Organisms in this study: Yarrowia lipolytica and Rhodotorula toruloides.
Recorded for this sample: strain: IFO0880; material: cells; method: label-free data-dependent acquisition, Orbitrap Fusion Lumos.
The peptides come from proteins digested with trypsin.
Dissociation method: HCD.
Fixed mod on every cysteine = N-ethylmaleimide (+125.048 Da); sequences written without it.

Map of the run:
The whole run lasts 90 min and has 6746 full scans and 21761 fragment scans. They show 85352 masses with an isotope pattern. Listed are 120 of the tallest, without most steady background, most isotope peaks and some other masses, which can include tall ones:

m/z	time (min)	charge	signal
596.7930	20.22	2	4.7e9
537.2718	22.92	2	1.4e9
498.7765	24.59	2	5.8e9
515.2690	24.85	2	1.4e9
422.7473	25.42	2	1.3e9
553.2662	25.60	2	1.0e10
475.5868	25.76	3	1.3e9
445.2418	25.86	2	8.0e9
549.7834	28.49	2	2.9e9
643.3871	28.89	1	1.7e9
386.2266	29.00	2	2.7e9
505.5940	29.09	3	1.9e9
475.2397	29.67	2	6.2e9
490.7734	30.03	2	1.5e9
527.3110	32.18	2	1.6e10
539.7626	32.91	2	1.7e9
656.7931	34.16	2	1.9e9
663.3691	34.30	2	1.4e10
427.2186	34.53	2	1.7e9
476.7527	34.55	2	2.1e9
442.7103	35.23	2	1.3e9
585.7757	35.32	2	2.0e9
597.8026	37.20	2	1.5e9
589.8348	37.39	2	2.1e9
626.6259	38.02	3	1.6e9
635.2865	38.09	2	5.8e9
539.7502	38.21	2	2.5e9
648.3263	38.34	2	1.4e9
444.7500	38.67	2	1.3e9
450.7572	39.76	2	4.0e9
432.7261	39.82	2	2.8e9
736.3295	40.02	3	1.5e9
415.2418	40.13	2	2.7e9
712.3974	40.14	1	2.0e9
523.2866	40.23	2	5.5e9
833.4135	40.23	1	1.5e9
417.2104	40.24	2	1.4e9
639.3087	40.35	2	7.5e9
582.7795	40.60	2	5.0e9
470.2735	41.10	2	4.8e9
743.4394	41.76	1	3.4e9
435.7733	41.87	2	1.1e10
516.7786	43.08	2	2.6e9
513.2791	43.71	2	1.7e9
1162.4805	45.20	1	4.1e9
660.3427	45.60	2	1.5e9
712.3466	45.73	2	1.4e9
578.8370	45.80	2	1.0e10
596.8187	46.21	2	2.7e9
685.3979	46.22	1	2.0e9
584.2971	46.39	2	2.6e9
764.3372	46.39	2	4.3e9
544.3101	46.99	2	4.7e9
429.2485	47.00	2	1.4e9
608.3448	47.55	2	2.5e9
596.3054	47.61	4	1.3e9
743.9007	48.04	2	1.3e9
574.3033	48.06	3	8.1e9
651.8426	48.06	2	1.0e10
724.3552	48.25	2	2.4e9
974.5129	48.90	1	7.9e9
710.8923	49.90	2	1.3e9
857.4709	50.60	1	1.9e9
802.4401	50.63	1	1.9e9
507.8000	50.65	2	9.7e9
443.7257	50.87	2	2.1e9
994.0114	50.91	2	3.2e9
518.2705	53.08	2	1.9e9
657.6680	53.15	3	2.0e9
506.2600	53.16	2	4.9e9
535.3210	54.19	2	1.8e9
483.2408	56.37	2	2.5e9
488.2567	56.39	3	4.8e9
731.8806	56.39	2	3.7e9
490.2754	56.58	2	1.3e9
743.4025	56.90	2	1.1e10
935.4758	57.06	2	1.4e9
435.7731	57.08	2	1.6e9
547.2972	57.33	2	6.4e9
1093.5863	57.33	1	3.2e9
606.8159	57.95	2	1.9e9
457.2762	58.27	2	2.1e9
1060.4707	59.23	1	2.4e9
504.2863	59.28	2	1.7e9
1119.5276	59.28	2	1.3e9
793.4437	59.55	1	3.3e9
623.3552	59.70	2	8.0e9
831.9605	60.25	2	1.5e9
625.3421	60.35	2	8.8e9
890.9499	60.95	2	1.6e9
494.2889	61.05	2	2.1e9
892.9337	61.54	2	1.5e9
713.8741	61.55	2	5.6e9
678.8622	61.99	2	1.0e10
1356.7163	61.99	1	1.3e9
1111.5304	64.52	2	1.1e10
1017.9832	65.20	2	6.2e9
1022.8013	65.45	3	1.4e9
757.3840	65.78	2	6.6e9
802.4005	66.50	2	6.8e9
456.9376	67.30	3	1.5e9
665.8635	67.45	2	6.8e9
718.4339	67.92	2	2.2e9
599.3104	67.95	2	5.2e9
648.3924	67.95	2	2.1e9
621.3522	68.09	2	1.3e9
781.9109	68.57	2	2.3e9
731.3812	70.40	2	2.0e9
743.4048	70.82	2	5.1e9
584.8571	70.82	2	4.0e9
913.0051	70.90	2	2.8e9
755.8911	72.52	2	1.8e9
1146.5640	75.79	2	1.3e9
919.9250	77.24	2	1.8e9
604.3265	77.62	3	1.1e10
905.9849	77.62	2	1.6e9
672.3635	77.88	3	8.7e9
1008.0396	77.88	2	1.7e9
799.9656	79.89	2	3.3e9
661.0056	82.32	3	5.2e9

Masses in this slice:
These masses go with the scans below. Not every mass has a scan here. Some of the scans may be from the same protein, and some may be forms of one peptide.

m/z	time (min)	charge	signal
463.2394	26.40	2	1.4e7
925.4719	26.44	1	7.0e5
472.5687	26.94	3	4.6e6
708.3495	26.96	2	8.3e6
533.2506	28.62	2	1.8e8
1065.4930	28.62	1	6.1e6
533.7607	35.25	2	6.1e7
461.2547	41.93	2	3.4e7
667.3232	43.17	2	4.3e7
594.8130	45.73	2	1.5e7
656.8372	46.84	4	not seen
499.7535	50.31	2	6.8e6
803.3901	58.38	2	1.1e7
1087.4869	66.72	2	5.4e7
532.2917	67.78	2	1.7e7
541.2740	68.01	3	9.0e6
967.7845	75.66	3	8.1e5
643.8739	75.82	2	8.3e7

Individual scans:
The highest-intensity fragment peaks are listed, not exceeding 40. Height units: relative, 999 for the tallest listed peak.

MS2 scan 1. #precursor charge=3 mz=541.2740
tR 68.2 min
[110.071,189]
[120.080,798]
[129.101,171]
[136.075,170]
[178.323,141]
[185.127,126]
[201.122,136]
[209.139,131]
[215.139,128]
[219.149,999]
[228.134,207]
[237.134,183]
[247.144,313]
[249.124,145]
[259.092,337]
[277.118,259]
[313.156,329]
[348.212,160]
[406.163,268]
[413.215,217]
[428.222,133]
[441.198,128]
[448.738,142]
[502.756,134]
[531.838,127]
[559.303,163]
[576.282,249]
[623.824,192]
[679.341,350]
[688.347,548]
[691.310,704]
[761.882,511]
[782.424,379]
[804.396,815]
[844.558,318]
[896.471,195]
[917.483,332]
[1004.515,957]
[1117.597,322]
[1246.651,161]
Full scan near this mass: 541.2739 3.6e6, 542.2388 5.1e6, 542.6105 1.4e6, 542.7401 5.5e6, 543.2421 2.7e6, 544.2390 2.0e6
What each peak is:
413.215	y3 +HEK
576.282	y4 +Y
691.310	y5 +D
804.396	y6 +L
917.483	y7 +L
1004.515	y8 +S
502.756	y8 2+
1117.597	y9 +I
559.303	y9 2+
1246.651	y10 +E
623.824	y10 2+
688.347	y11 2+ +E
761.882	y12 2+ +F
247.144	b2 +VF
679.341	y11-H2O 2+
219.149	a2
249.124	int. FE-CO
259.092	int. EE
277.118	int. FE
406.163	int. FEE
110.071	Imm-H
120.080	Imm-F
136.075	Imm-Y
Peptide: VFEEISLLDYHEK
Assignment confidence: 99%
From: Double-strand break repair protein (FGENESH: predicted gene_8.427, A0A0K3CNF6)

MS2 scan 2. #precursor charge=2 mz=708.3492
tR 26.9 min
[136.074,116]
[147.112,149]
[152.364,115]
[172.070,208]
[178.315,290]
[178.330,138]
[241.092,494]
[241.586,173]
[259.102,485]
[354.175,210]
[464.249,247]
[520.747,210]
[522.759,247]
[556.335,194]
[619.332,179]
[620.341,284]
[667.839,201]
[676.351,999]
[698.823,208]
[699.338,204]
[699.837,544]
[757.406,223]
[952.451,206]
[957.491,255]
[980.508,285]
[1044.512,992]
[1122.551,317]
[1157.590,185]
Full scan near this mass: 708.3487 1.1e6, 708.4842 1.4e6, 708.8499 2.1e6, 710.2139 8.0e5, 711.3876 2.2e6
What each peak is:
147.112	y1 +K
464.249	y4 +GIM[Oxidation]
620.341	y6 +GV
757.406	y7 +H
957.491	y9 +AE
1044.512	y10 +S
522.759	y10 2+
1157.590	y11 +I
172.070	b2 +NG
259.102	b3 +S
952.451	b10
1122.551	b12 +GI
980.508	y10-CH4SO
241.092	b3-H2O
354.175	b4-H2O
676.351	precursor-CH4SO 2+
699.338	precursor-H2O 2+
699.837	precursor-NH3 2+
Peptide: NGSISAEHGVGIM[Oxidation]K
Assignment confidence: 99%
From: FAD-binding PCMH-type domain-containing protein (AAT19DRAFT_16643, A0A2T0A3Y0)

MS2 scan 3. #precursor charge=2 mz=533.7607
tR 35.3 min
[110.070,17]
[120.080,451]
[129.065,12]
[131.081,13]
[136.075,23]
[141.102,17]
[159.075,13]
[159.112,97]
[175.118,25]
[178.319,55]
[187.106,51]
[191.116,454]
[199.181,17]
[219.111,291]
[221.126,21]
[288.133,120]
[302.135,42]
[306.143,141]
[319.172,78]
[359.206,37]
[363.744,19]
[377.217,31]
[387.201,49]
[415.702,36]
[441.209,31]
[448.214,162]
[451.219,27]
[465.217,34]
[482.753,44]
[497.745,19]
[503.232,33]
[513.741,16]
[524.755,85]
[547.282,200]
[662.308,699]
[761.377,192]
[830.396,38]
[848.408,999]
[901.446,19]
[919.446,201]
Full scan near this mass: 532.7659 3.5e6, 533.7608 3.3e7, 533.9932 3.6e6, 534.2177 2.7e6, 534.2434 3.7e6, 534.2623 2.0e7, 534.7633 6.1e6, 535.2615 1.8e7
What each peak is:
175.118	y1 +R
319.172	y3 +SG
448.214	y4 +E
547.282	y5 +V
662.308	y6 +D
761.377	y7 +V
848.408	y8 +S
919.446	y9 +A
219.111	b2 +FA
306.143	b3 +S
830.396	y8-H2O
415.702	y8-H2O 2+
451.219	y9-H2O 2+
288.133	b3-H2O
387.201	b4-H2O
191.116	a2
524.755	precursor-H2O 2+
131.081	int. AS-CO
159.075	int. AS
159.112	int. SV-CO
187.106	int. SV
302.135	int. SVD
120.080	Imm-F
Peptide: FASVDVESGR
Assignment confidence: 99%
From: Acyl-coenzyme A oxidase (FGENESH: predicted gene_3.13, A0A0K3CES7)

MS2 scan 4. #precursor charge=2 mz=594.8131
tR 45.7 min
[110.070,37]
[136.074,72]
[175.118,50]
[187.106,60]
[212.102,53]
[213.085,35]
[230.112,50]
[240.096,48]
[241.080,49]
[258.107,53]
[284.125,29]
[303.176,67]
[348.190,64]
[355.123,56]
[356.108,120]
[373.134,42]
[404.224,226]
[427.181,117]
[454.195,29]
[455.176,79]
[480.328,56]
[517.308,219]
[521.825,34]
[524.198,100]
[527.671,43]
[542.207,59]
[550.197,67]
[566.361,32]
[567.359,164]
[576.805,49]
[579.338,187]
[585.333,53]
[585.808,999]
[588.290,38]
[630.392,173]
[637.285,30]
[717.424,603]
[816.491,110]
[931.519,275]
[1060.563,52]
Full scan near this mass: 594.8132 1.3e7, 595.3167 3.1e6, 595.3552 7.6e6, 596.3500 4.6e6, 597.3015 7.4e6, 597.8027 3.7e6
What each peak is:
175.118	y1 +R
303.176	y3 +GA
404.224	y4 +T
517.308	y5 +I
630.392	y6 +L
717.424	y7 +S
816.491	y8 +V
931.519	y9 +D
1060.563	y10 +E
258.107	b2 +QE
373.134	b3 +D
240.096	b2-H2O
241.080	b2-NH3
355.123	b3-H2O
356.108	b3-NH3
454.195	b4-H2O
455.176	b4-NH3
542.207	b5-NH3
230.112	a2
585.808	precursor-H2O 2+
187.106	int. VS
Peptide: QEDVSLITGAR
Assignment confidence: 99%
From: FGENESH: predicted gene_16.61 protein (FGENESH: predicted gene_16.61, A0A0K3CNG5)

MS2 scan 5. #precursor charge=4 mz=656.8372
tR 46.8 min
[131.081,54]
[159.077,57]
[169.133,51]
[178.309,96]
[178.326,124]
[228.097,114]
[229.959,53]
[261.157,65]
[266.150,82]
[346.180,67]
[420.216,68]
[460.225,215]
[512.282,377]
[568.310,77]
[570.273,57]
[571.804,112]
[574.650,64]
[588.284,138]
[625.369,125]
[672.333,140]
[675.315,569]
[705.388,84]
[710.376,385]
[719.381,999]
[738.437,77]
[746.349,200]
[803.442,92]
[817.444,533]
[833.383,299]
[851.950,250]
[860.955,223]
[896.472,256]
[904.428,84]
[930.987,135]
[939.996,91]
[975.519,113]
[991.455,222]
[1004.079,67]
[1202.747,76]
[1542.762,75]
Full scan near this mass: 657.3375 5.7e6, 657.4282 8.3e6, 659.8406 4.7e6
What each peak is:
346.180	y3 +GNR
460.225	y4 +N
588.284	y5 +Q
675.315	y6 +S
746.349	y7 +A
833.383	y8 +S
904.428	y9 +A
991.455	y10 +S
420.216	b8 2+
571.804	b10 2+ +FR
719.381	b13 2+ +PPT
512.282	b14 3+ +P
817.444	b15 2+ +V
860.955	b16 2+ +S
896.472	b17 2+ +A
939.996	b18 2+ +S
975.519	b19 2+ +A
710.376	b13-H2O 2+
851.950	b16-H2O 2+
930.987	b18-H2O 2+
131.081	int. SA-CO
159.077	int. SA
Peptide: QARPSDLAFRPPTPVSASASQNGNR
Assignment confidence: 99%
From: RHTO0S03e10770g1_1 (RHTO0S_03e10770g, A0A061AV11)

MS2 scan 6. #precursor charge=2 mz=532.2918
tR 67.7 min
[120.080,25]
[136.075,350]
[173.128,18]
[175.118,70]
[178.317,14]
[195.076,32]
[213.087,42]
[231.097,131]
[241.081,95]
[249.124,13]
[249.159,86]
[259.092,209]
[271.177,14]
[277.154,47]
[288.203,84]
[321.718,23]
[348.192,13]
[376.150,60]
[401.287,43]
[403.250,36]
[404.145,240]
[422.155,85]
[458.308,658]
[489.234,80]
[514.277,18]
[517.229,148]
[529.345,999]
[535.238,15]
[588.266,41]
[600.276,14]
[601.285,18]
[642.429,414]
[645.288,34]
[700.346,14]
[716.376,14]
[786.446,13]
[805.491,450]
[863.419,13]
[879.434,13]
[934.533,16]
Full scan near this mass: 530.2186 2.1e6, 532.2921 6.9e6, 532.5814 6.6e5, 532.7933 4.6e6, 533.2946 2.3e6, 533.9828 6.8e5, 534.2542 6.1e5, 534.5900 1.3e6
What each peak is:
175.118	y1 +R
288.203	y2 +L
401.287	y3 +L
458.308	y4 +G
529.345	y5 +A
642.429	y6 +L
321.718	y6 2+
805.491	y7 +Y
403.250	y7 2+
934.533	y8 +E
259.092	b2 +EE
422.155	b3 +Y
535.238	b4 +L
271.177	y2-NH3
241.081	b2-H2O
404.145	b3-H2O
517.229	b4-H2O
588.266	b5-H2O
645.288	b6-H2O
231.097	a2
249.159	int. YL-CO
277.154	int. YL
348.192	int. YLA
136.075	Imm-Y
Peptide: EEYLAGLLR
Assignment confidence: 99%
From: Nucleolar protein 9 (FGENESH: predicted gene_3.44, A0A0K3CAQ7)

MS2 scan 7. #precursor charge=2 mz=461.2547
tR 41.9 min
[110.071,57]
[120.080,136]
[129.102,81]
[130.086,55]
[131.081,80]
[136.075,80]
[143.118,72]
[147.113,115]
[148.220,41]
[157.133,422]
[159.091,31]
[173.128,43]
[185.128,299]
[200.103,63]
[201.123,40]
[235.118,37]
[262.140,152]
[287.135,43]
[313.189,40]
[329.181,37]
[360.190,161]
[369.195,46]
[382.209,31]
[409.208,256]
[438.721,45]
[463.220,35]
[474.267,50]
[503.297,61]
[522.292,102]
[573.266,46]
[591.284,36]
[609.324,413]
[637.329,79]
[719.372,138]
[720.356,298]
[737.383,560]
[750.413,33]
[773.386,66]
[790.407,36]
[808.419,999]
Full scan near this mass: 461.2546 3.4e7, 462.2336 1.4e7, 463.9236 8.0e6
What each peak is:
147.113	y1 +K
262.140	y2 +D
409.208	y3 +F
522.292	y4 +L
609.324	y5 +S
737.383	y6 +Q
369.195	y6 2+
808.419	y7 +A
185.128	b2 +IA
313.189	b3 +Q
129.102	y1-H2O
130.086	y1-NH3
719.372	y6-H2O
720.356	y6-NH3
360.190	y6-H2O 2+
790.407	y7-H2O
382.209	b4-H2O
157.133	a2
173.128	int. SL-CO
200.103	int. AQ
201.123	int. SL
287.135	int. AQS
329.181	int. QSL
463.220	int. SLFD
120.080	Imm-F
Peptide: IAQSLFDK
Assignment confidence: 99%
From: Nucleolar protein 9 (FGENESH: predicted gene_3.44, A0A0K3CAQ7)

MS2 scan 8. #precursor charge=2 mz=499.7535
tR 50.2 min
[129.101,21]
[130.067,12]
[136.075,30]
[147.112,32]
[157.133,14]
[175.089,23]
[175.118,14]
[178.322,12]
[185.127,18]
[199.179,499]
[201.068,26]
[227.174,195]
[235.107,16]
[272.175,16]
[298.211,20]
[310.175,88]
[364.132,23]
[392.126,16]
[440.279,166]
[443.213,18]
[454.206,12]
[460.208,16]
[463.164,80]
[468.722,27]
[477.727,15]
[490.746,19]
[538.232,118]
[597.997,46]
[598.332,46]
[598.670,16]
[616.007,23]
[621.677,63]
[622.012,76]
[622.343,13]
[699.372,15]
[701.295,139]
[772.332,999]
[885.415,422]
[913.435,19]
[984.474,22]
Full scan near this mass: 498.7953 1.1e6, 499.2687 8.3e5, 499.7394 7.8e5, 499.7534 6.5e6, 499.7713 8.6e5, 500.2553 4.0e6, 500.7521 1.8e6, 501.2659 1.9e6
What each peak is:
147.112	y1 +K
310.175	y2 +Y
538.232	y3 +C
701.295	y4 +Y
772.332	y5 +A
885.415	y6 +L
443.213	y6 2+
227.174	b2 +IL
298.211	b3 +A
129.101	y1-H2O
199.179	a2
490.746	precursor-H2O 2+
157.133	int. LA-CO
185.127	int. LA
235.107	int. AY
364.132	int. YC-CO
392.126	int. YC
463.164	int. AYC
136.075	Imm-Y
Peptide: ILAYCYK
Assignment confidence: 99%
From: FAD-binding PCMH-type domain-containing protein (AAT19DRAFT_16643, A0A2T0A3Y0)

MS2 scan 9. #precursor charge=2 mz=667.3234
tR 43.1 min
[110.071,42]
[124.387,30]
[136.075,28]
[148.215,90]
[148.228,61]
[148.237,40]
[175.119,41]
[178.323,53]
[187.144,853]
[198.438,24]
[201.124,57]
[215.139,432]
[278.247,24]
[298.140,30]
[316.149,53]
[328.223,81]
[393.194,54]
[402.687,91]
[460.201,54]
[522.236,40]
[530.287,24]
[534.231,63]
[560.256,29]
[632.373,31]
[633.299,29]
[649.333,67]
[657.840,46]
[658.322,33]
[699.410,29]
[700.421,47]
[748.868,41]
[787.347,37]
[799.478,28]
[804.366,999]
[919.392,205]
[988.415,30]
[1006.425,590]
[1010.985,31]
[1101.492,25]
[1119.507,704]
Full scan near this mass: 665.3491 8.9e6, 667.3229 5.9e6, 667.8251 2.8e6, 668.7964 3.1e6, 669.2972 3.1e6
What each peak is:
175.119	y1 +R
393.194	y3 +MS
522.236	y4 +E
804.366	y7 +PNA
402.687	y7 2+
919.392	y8 +D
460.201	y8 2+
1006.425	y9 +S
1119.507	y10 +L
560.256	y10 2+
215.139	b2 +TI
328.223	b3 +L
787.347	y7-NH3
988.415	y9-H2O
1101.492	y10-H2O
187.144	a2
658.322	precursor-H2O 2+
201.124	int. LS
298.140	int. LSD-H2O
316.149	int. LSD
Peptide: TILSDPNAEMSR
Assignment confidence: 99%
From: Acyl-coenzyme A oxidase (FGENESH: predicted gene_3.13, A0A0K3CES7)

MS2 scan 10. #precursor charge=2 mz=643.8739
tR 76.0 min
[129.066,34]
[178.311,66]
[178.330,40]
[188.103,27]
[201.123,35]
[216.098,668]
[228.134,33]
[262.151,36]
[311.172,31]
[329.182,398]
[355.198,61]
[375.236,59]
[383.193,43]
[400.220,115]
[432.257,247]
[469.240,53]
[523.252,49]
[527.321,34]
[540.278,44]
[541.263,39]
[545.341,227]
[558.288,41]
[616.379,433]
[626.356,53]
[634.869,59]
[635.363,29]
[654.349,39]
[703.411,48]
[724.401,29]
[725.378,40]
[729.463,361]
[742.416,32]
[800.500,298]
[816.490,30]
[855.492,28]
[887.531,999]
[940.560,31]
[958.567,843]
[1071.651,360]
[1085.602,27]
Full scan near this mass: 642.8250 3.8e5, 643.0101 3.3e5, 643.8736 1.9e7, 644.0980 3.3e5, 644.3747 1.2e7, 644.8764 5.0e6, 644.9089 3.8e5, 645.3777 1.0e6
What each peak is:
262.151	y2 +SR
375.236	y3 +L
432.257	y4 +G
545.341	y5 +L
616.379	y6 +A
729.463	y7 +L
800.500	y8 +A
887.531	y9 +S
958.567	y10 +A
1071.651	y11 +L
216.098	b2 +TN
329.182	b3 +L
400.220	b4 +A
558.288	b6 +SA
742.416	b8 +LA
855.492	b9 +L
940.560	y10-H2O
311.172	b3-H2O
383.193	b4-NH3
469.240	b5-H2O
540.278	b6-H2O
541.263	b6-NH3
654.349	b7-NH3
724.401	b8-H2O
725.378	b8-NH3
188.103	a2
634.869	precursor-H2O 2+
635.363	precursor-NH3 2+
201.123	int. LS
228.134	int. NL
Peptide: TNLASALALGLSR
Assignment confidence: 99%
From: Creatinase/aminopeptidase (AAT19DRAFT_9594, A0A2T0A2N5)

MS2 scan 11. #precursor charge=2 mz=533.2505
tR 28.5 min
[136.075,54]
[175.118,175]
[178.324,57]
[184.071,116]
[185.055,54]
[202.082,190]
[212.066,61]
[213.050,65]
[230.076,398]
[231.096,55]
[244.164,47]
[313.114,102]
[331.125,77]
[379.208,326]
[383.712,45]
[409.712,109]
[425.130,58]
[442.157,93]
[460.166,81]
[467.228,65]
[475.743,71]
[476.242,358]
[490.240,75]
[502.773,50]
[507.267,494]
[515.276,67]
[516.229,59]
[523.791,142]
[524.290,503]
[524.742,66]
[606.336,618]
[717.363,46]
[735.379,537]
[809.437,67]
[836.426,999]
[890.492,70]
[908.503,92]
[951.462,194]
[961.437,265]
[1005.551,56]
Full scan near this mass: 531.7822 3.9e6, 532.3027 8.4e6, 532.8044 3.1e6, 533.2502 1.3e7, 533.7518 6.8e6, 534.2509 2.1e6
What each peak is:
175.118	y1 +R
379.208	y3 +GF
507.267	y4 +Q
606.336	y5 +V
735.379	y6 +E
836.426	y7 +T
951.462	y8 +D
230.076	b2 +ND
331.125	b3 +T
460.166	b4 +E
490.240	y4-NH3
717.363	y6-H2O
409.712	y7-H2O 2+
467.228	y8-H2O 2+
212.066	b2-H2O
213.050	b2-NH3
313.114	b3-H2O
442.157	b4-H2O
202.082	a2
524.742	precursor-NH3 2+
231.096	int. TE
Peptide: NDTEVQGFR
Assignment confidence: 99%
From: Creatinase/aminopeptidase (AAT19DRAFT_9594, A0A2T0A2N5)

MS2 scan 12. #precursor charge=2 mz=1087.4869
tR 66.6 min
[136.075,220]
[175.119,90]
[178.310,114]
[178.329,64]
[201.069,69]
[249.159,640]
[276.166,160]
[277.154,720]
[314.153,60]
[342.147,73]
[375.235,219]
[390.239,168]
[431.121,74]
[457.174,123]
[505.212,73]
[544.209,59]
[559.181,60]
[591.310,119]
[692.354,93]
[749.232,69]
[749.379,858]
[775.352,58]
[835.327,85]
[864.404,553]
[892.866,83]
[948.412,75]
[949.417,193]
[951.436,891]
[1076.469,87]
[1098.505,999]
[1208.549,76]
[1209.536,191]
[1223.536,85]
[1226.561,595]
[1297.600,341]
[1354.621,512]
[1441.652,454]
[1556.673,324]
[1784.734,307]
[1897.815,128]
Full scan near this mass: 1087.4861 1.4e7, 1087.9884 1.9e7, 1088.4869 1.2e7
What each peak is:
175.119	y1 +R
276.166	y2 +T
375.235	y3 +V
591.310	y5 +TD
692.354	y6 +T
749.379	y7 +G
864.404	y8 +D
951.436	y9 +S
1098.505	y10 +F
1226.561	y11 +Q
1297.600	y12 +A
1354.621	y13 +G
1441.652	y14 +S
1556.673	y15 +D
1784.734	y16 +C
892.866	y16 2+
1897.815	y17 +L
949.417	y17 2+
277.154	b2 +IY
390.239	b3 +L
948.412	b8
1076.469	b9 +Q
1223.536	b10 +F
1208.549	y11-H2O
1209.536	y11-NH3
249.159	a2
314.153	int. LC-CO
342.147	int. LC
431.121	int. CDS
457.174	int. LCD
505.212	int. YLC
544.209	int. LCDS
136.075	Imm-Y
Peptide: IYLCDSGAQFSDGTTDVTR
Assignment confidence: 99%
From: Creatinase/aminopeptidase (AAT19DRAFT_9594, A0A2T0A2N5)

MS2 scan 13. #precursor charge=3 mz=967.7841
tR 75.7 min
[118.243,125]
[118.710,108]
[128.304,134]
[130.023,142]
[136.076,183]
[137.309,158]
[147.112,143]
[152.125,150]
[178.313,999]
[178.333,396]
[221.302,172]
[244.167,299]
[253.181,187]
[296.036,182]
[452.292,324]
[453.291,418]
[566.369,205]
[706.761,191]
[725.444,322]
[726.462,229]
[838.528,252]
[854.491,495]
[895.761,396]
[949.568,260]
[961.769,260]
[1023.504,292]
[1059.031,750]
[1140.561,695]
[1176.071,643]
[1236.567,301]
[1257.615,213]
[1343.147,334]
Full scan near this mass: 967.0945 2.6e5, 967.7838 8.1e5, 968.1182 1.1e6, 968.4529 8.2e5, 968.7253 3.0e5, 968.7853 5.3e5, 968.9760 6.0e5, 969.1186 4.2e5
What each peak is:
147.112	y1 +K
244.167	y2 +P
1023.504	y17 2+
1059.031	y18 2+ +A
1140.561	y19 2+ +Y
1176.071	y20 2+ +A
1257.615	y21 2+ +Y
1343.147	y24 2+ +GGG
895.761	y24 3+
1236.567	b23 2+
136.076	Imm-Y
Peptide: DTGGGYAYAGFMHNRPEQIFASTWPK
Assignment confidence: 90%
From: FGENESH: predicted gene_2.293 protein (FGENESH: predicted gene_2.293, A0A0K3C8R7)

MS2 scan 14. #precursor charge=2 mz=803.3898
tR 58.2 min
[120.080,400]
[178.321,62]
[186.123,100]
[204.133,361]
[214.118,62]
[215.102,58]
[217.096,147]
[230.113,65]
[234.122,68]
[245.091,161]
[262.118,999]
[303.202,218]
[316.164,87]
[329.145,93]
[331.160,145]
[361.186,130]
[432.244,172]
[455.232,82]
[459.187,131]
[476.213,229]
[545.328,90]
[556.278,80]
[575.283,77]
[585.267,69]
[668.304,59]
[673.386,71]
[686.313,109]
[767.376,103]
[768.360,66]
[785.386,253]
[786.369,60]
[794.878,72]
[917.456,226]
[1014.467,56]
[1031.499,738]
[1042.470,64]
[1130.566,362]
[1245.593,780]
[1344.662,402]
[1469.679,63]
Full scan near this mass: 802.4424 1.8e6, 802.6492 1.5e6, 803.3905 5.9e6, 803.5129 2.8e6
What each peak is:
204.133	y2 +GK
303.202	y3 +V
432.244	y4 +E
545.328	y5 +L
673.386	y6 +Q
917.456	y8 +DE
1031.499	y9 +N
1130.566	y10 +V
1245.593	y11 +D
1344.662	y12 +V
262.118	b2 +FN
361.186	b3 +V
476.213	b4 +D
575.283	b5 +V
186.123	y2-H2O
1014.467	y9-NH3
245.091	b2-NH3
459.187	b4-NH3
234.122	a2
794.878	precursor-NH3 2+
214.118	int. NV
215.102	int. VD
329.145	int. NVD
120.080	Imm-F
Peptide: FNVDVNDEQLEVGK
Assignment confidence: 99%
From: Acyl-coenzyme A oxidase (FGENESH: predicted gene_3.13, A0A0K3CES7)

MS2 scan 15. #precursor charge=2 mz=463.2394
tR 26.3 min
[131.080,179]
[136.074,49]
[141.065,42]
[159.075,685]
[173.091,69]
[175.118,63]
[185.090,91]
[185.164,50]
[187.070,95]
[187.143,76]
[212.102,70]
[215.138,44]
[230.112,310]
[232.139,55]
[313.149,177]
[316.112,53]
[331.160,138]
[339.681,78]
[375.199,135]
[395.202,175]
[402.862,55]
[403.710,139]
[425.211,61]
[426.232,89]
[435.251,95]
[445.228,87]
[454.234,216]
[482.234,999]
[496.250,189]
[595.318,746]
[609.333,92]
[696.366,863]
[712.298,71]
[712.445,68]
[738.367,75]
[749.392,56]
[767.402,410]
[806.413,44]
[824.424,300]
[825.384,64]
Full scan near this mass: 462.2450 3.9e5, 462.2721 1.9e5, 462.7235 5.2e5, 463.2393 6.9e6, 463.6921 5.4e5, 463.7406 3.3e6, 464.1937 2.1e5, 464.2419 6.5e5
What each peak is:
175.118	y1 +R
232.139	y2 +G
395.202	y3 +Y
482.234	y4 +S
595.318	y5 +L
696.366	y6 +T
767.402	y7 +A
824.424	y8 +G
159.075	b2 +TG
230.112	b3 +A
331.160	b4 +T
339.681	y6-H2O 2+
749.392	y7-H2O
375.199	y7-H2O 2+
806.413	y8-H2O
403.710	y8-H2O 2+
141.065	b2-H2O
212.102	b3-H2O
313.149	b4-H2O
426.232	b5-H2O
131.080	a2
454.234	precursor-H2O 2+
173.091	int. AT
187.143	int. TL-CO
215.138	int. TL
136.074	Imm-Y
Peptide: TGATLSYGR
Assignment confidence: 99%
From: 4-coumarate-CoA igase (FGENESH: predicted gene_9.325, A0A0K3CJK5)
Another precursor seems to contribute: ADEIASYR/2 at m/z 462.72, with b2 187.070, b3 316.112, y3 425.211, y4 496.250, y5 609.333

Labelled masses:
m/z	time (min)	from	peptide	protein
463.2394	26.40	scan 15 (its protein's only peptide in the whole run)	TGATLSYGR	4-coumarate-CoA igase (A0A0K3CJK5) (rests on one peptide)
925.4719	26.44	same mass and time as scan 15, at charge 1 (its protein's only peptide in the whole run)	TGATLSYGR	4-coumarate-CoA igase (A0A0K3CJK5) (rests on one peptide)
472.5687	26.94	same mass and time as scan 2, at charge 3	NGSISAEHGVGIM[Oxidation]K	FAD-binding PCMH-type domain-containing protein (A0A2T0A3Y0)
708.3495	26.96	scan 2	NGSISAEHGVGIM[Oxidation]K	FAD-binding PCMH-type domain-containing protein (A0A2T0A3Y0)
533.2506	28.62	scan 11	NDTEVQGFR	Creatinase/aminopeptidase (A0A2T0A2N5)
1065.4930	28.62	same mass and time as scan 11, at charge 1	NDTEVQGFR	Creatinase/aminopeptidase (A0A2T0A2N5)
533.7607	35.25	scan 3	FASVDVESGR	Acyl-coenzyme A oxidase (A0A0K3CES7)
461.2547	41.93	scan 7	IAQSLFDK	Nucleolar protein 9 (A0A0K3CAQ7)
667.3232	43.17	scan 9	TILSDPNAEMSR	Acyl-coenzyme A oxidase (A0A0K3CES7)
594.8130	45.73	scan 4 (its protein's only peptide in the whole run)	QEDVSLITGAR	FGENESH: predicted gene_16.61 protein (A0A0K3CNG5) (rests on one peptide)
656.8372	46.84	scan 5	QARPSDLAFRPPTPVSASASQNGNR	RHTO0S03e10770g1_1 (A0A061AV11)
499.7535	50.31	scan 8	ILAYCYK	FAD-binding PCMH-type domain-containing protein (A0A2T0A3Y0)
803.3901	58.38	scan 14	FNVDVNDEQLEVGK	Acyl-coenzyme A oxidase (A0A0K3CES7)
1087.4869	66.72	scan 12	IYLCDSGAQFSDGTTDVTR	Creatinase/aminopeptidase (A0A2T0A2N5)
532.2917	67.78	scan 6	EEYLAGLLR	Nucleolar protein 9 (A0A0K3CAQ7)
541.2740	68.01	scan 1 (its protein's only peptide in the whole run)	VFEEISLLDYHEK	Double-strand break repair protein (A0A0K3CNF6) (rests on one peptide)
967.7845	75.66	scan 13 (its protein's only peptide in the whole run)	DTGGGYAYAGFMHNRPEQIFASTWPK	FGENESH: predicted gene_2.293 protein (A0A0K3C8R7) (rests on one peptide)
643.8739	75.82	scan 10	TNLASALALGLSR	Creatinase/aminopeptidase (A0A2T0A2N5)

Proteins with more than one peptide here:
- Scans 2 and 8: 2 peptides of FAD-binding PCMH-type domain-containing protein (AAT19DRAFT_16643, A0A2T0A3Y0). These scans cover residues 145-151 and 520-533 of its 588 residues.
- Scans 3, 9 and 14: 3 peptides of Acyl-coenzyme A oxidase (FGENESH: predicted gene_3.13, A0A0K3CES7). These scans cover residues 281-290, 475-486 and 679-692 of its 702 residues.
- Scans 6 and 7: 2 peptides of Nucleolar protein 9 (FGENESH: predicted gene_3.44, A0A0K3CAQ7). These scans cover residues 422-430 and 674-681 of its 807 residues.
- Scans 10, 11 and 12: 3 peptides of Creatinase/aminopeptidase (AAT19DRAFT_9594, A0A2T0A2N5). These scans cover residues 339-351, 368-376 and 458-476 of its 673 residues.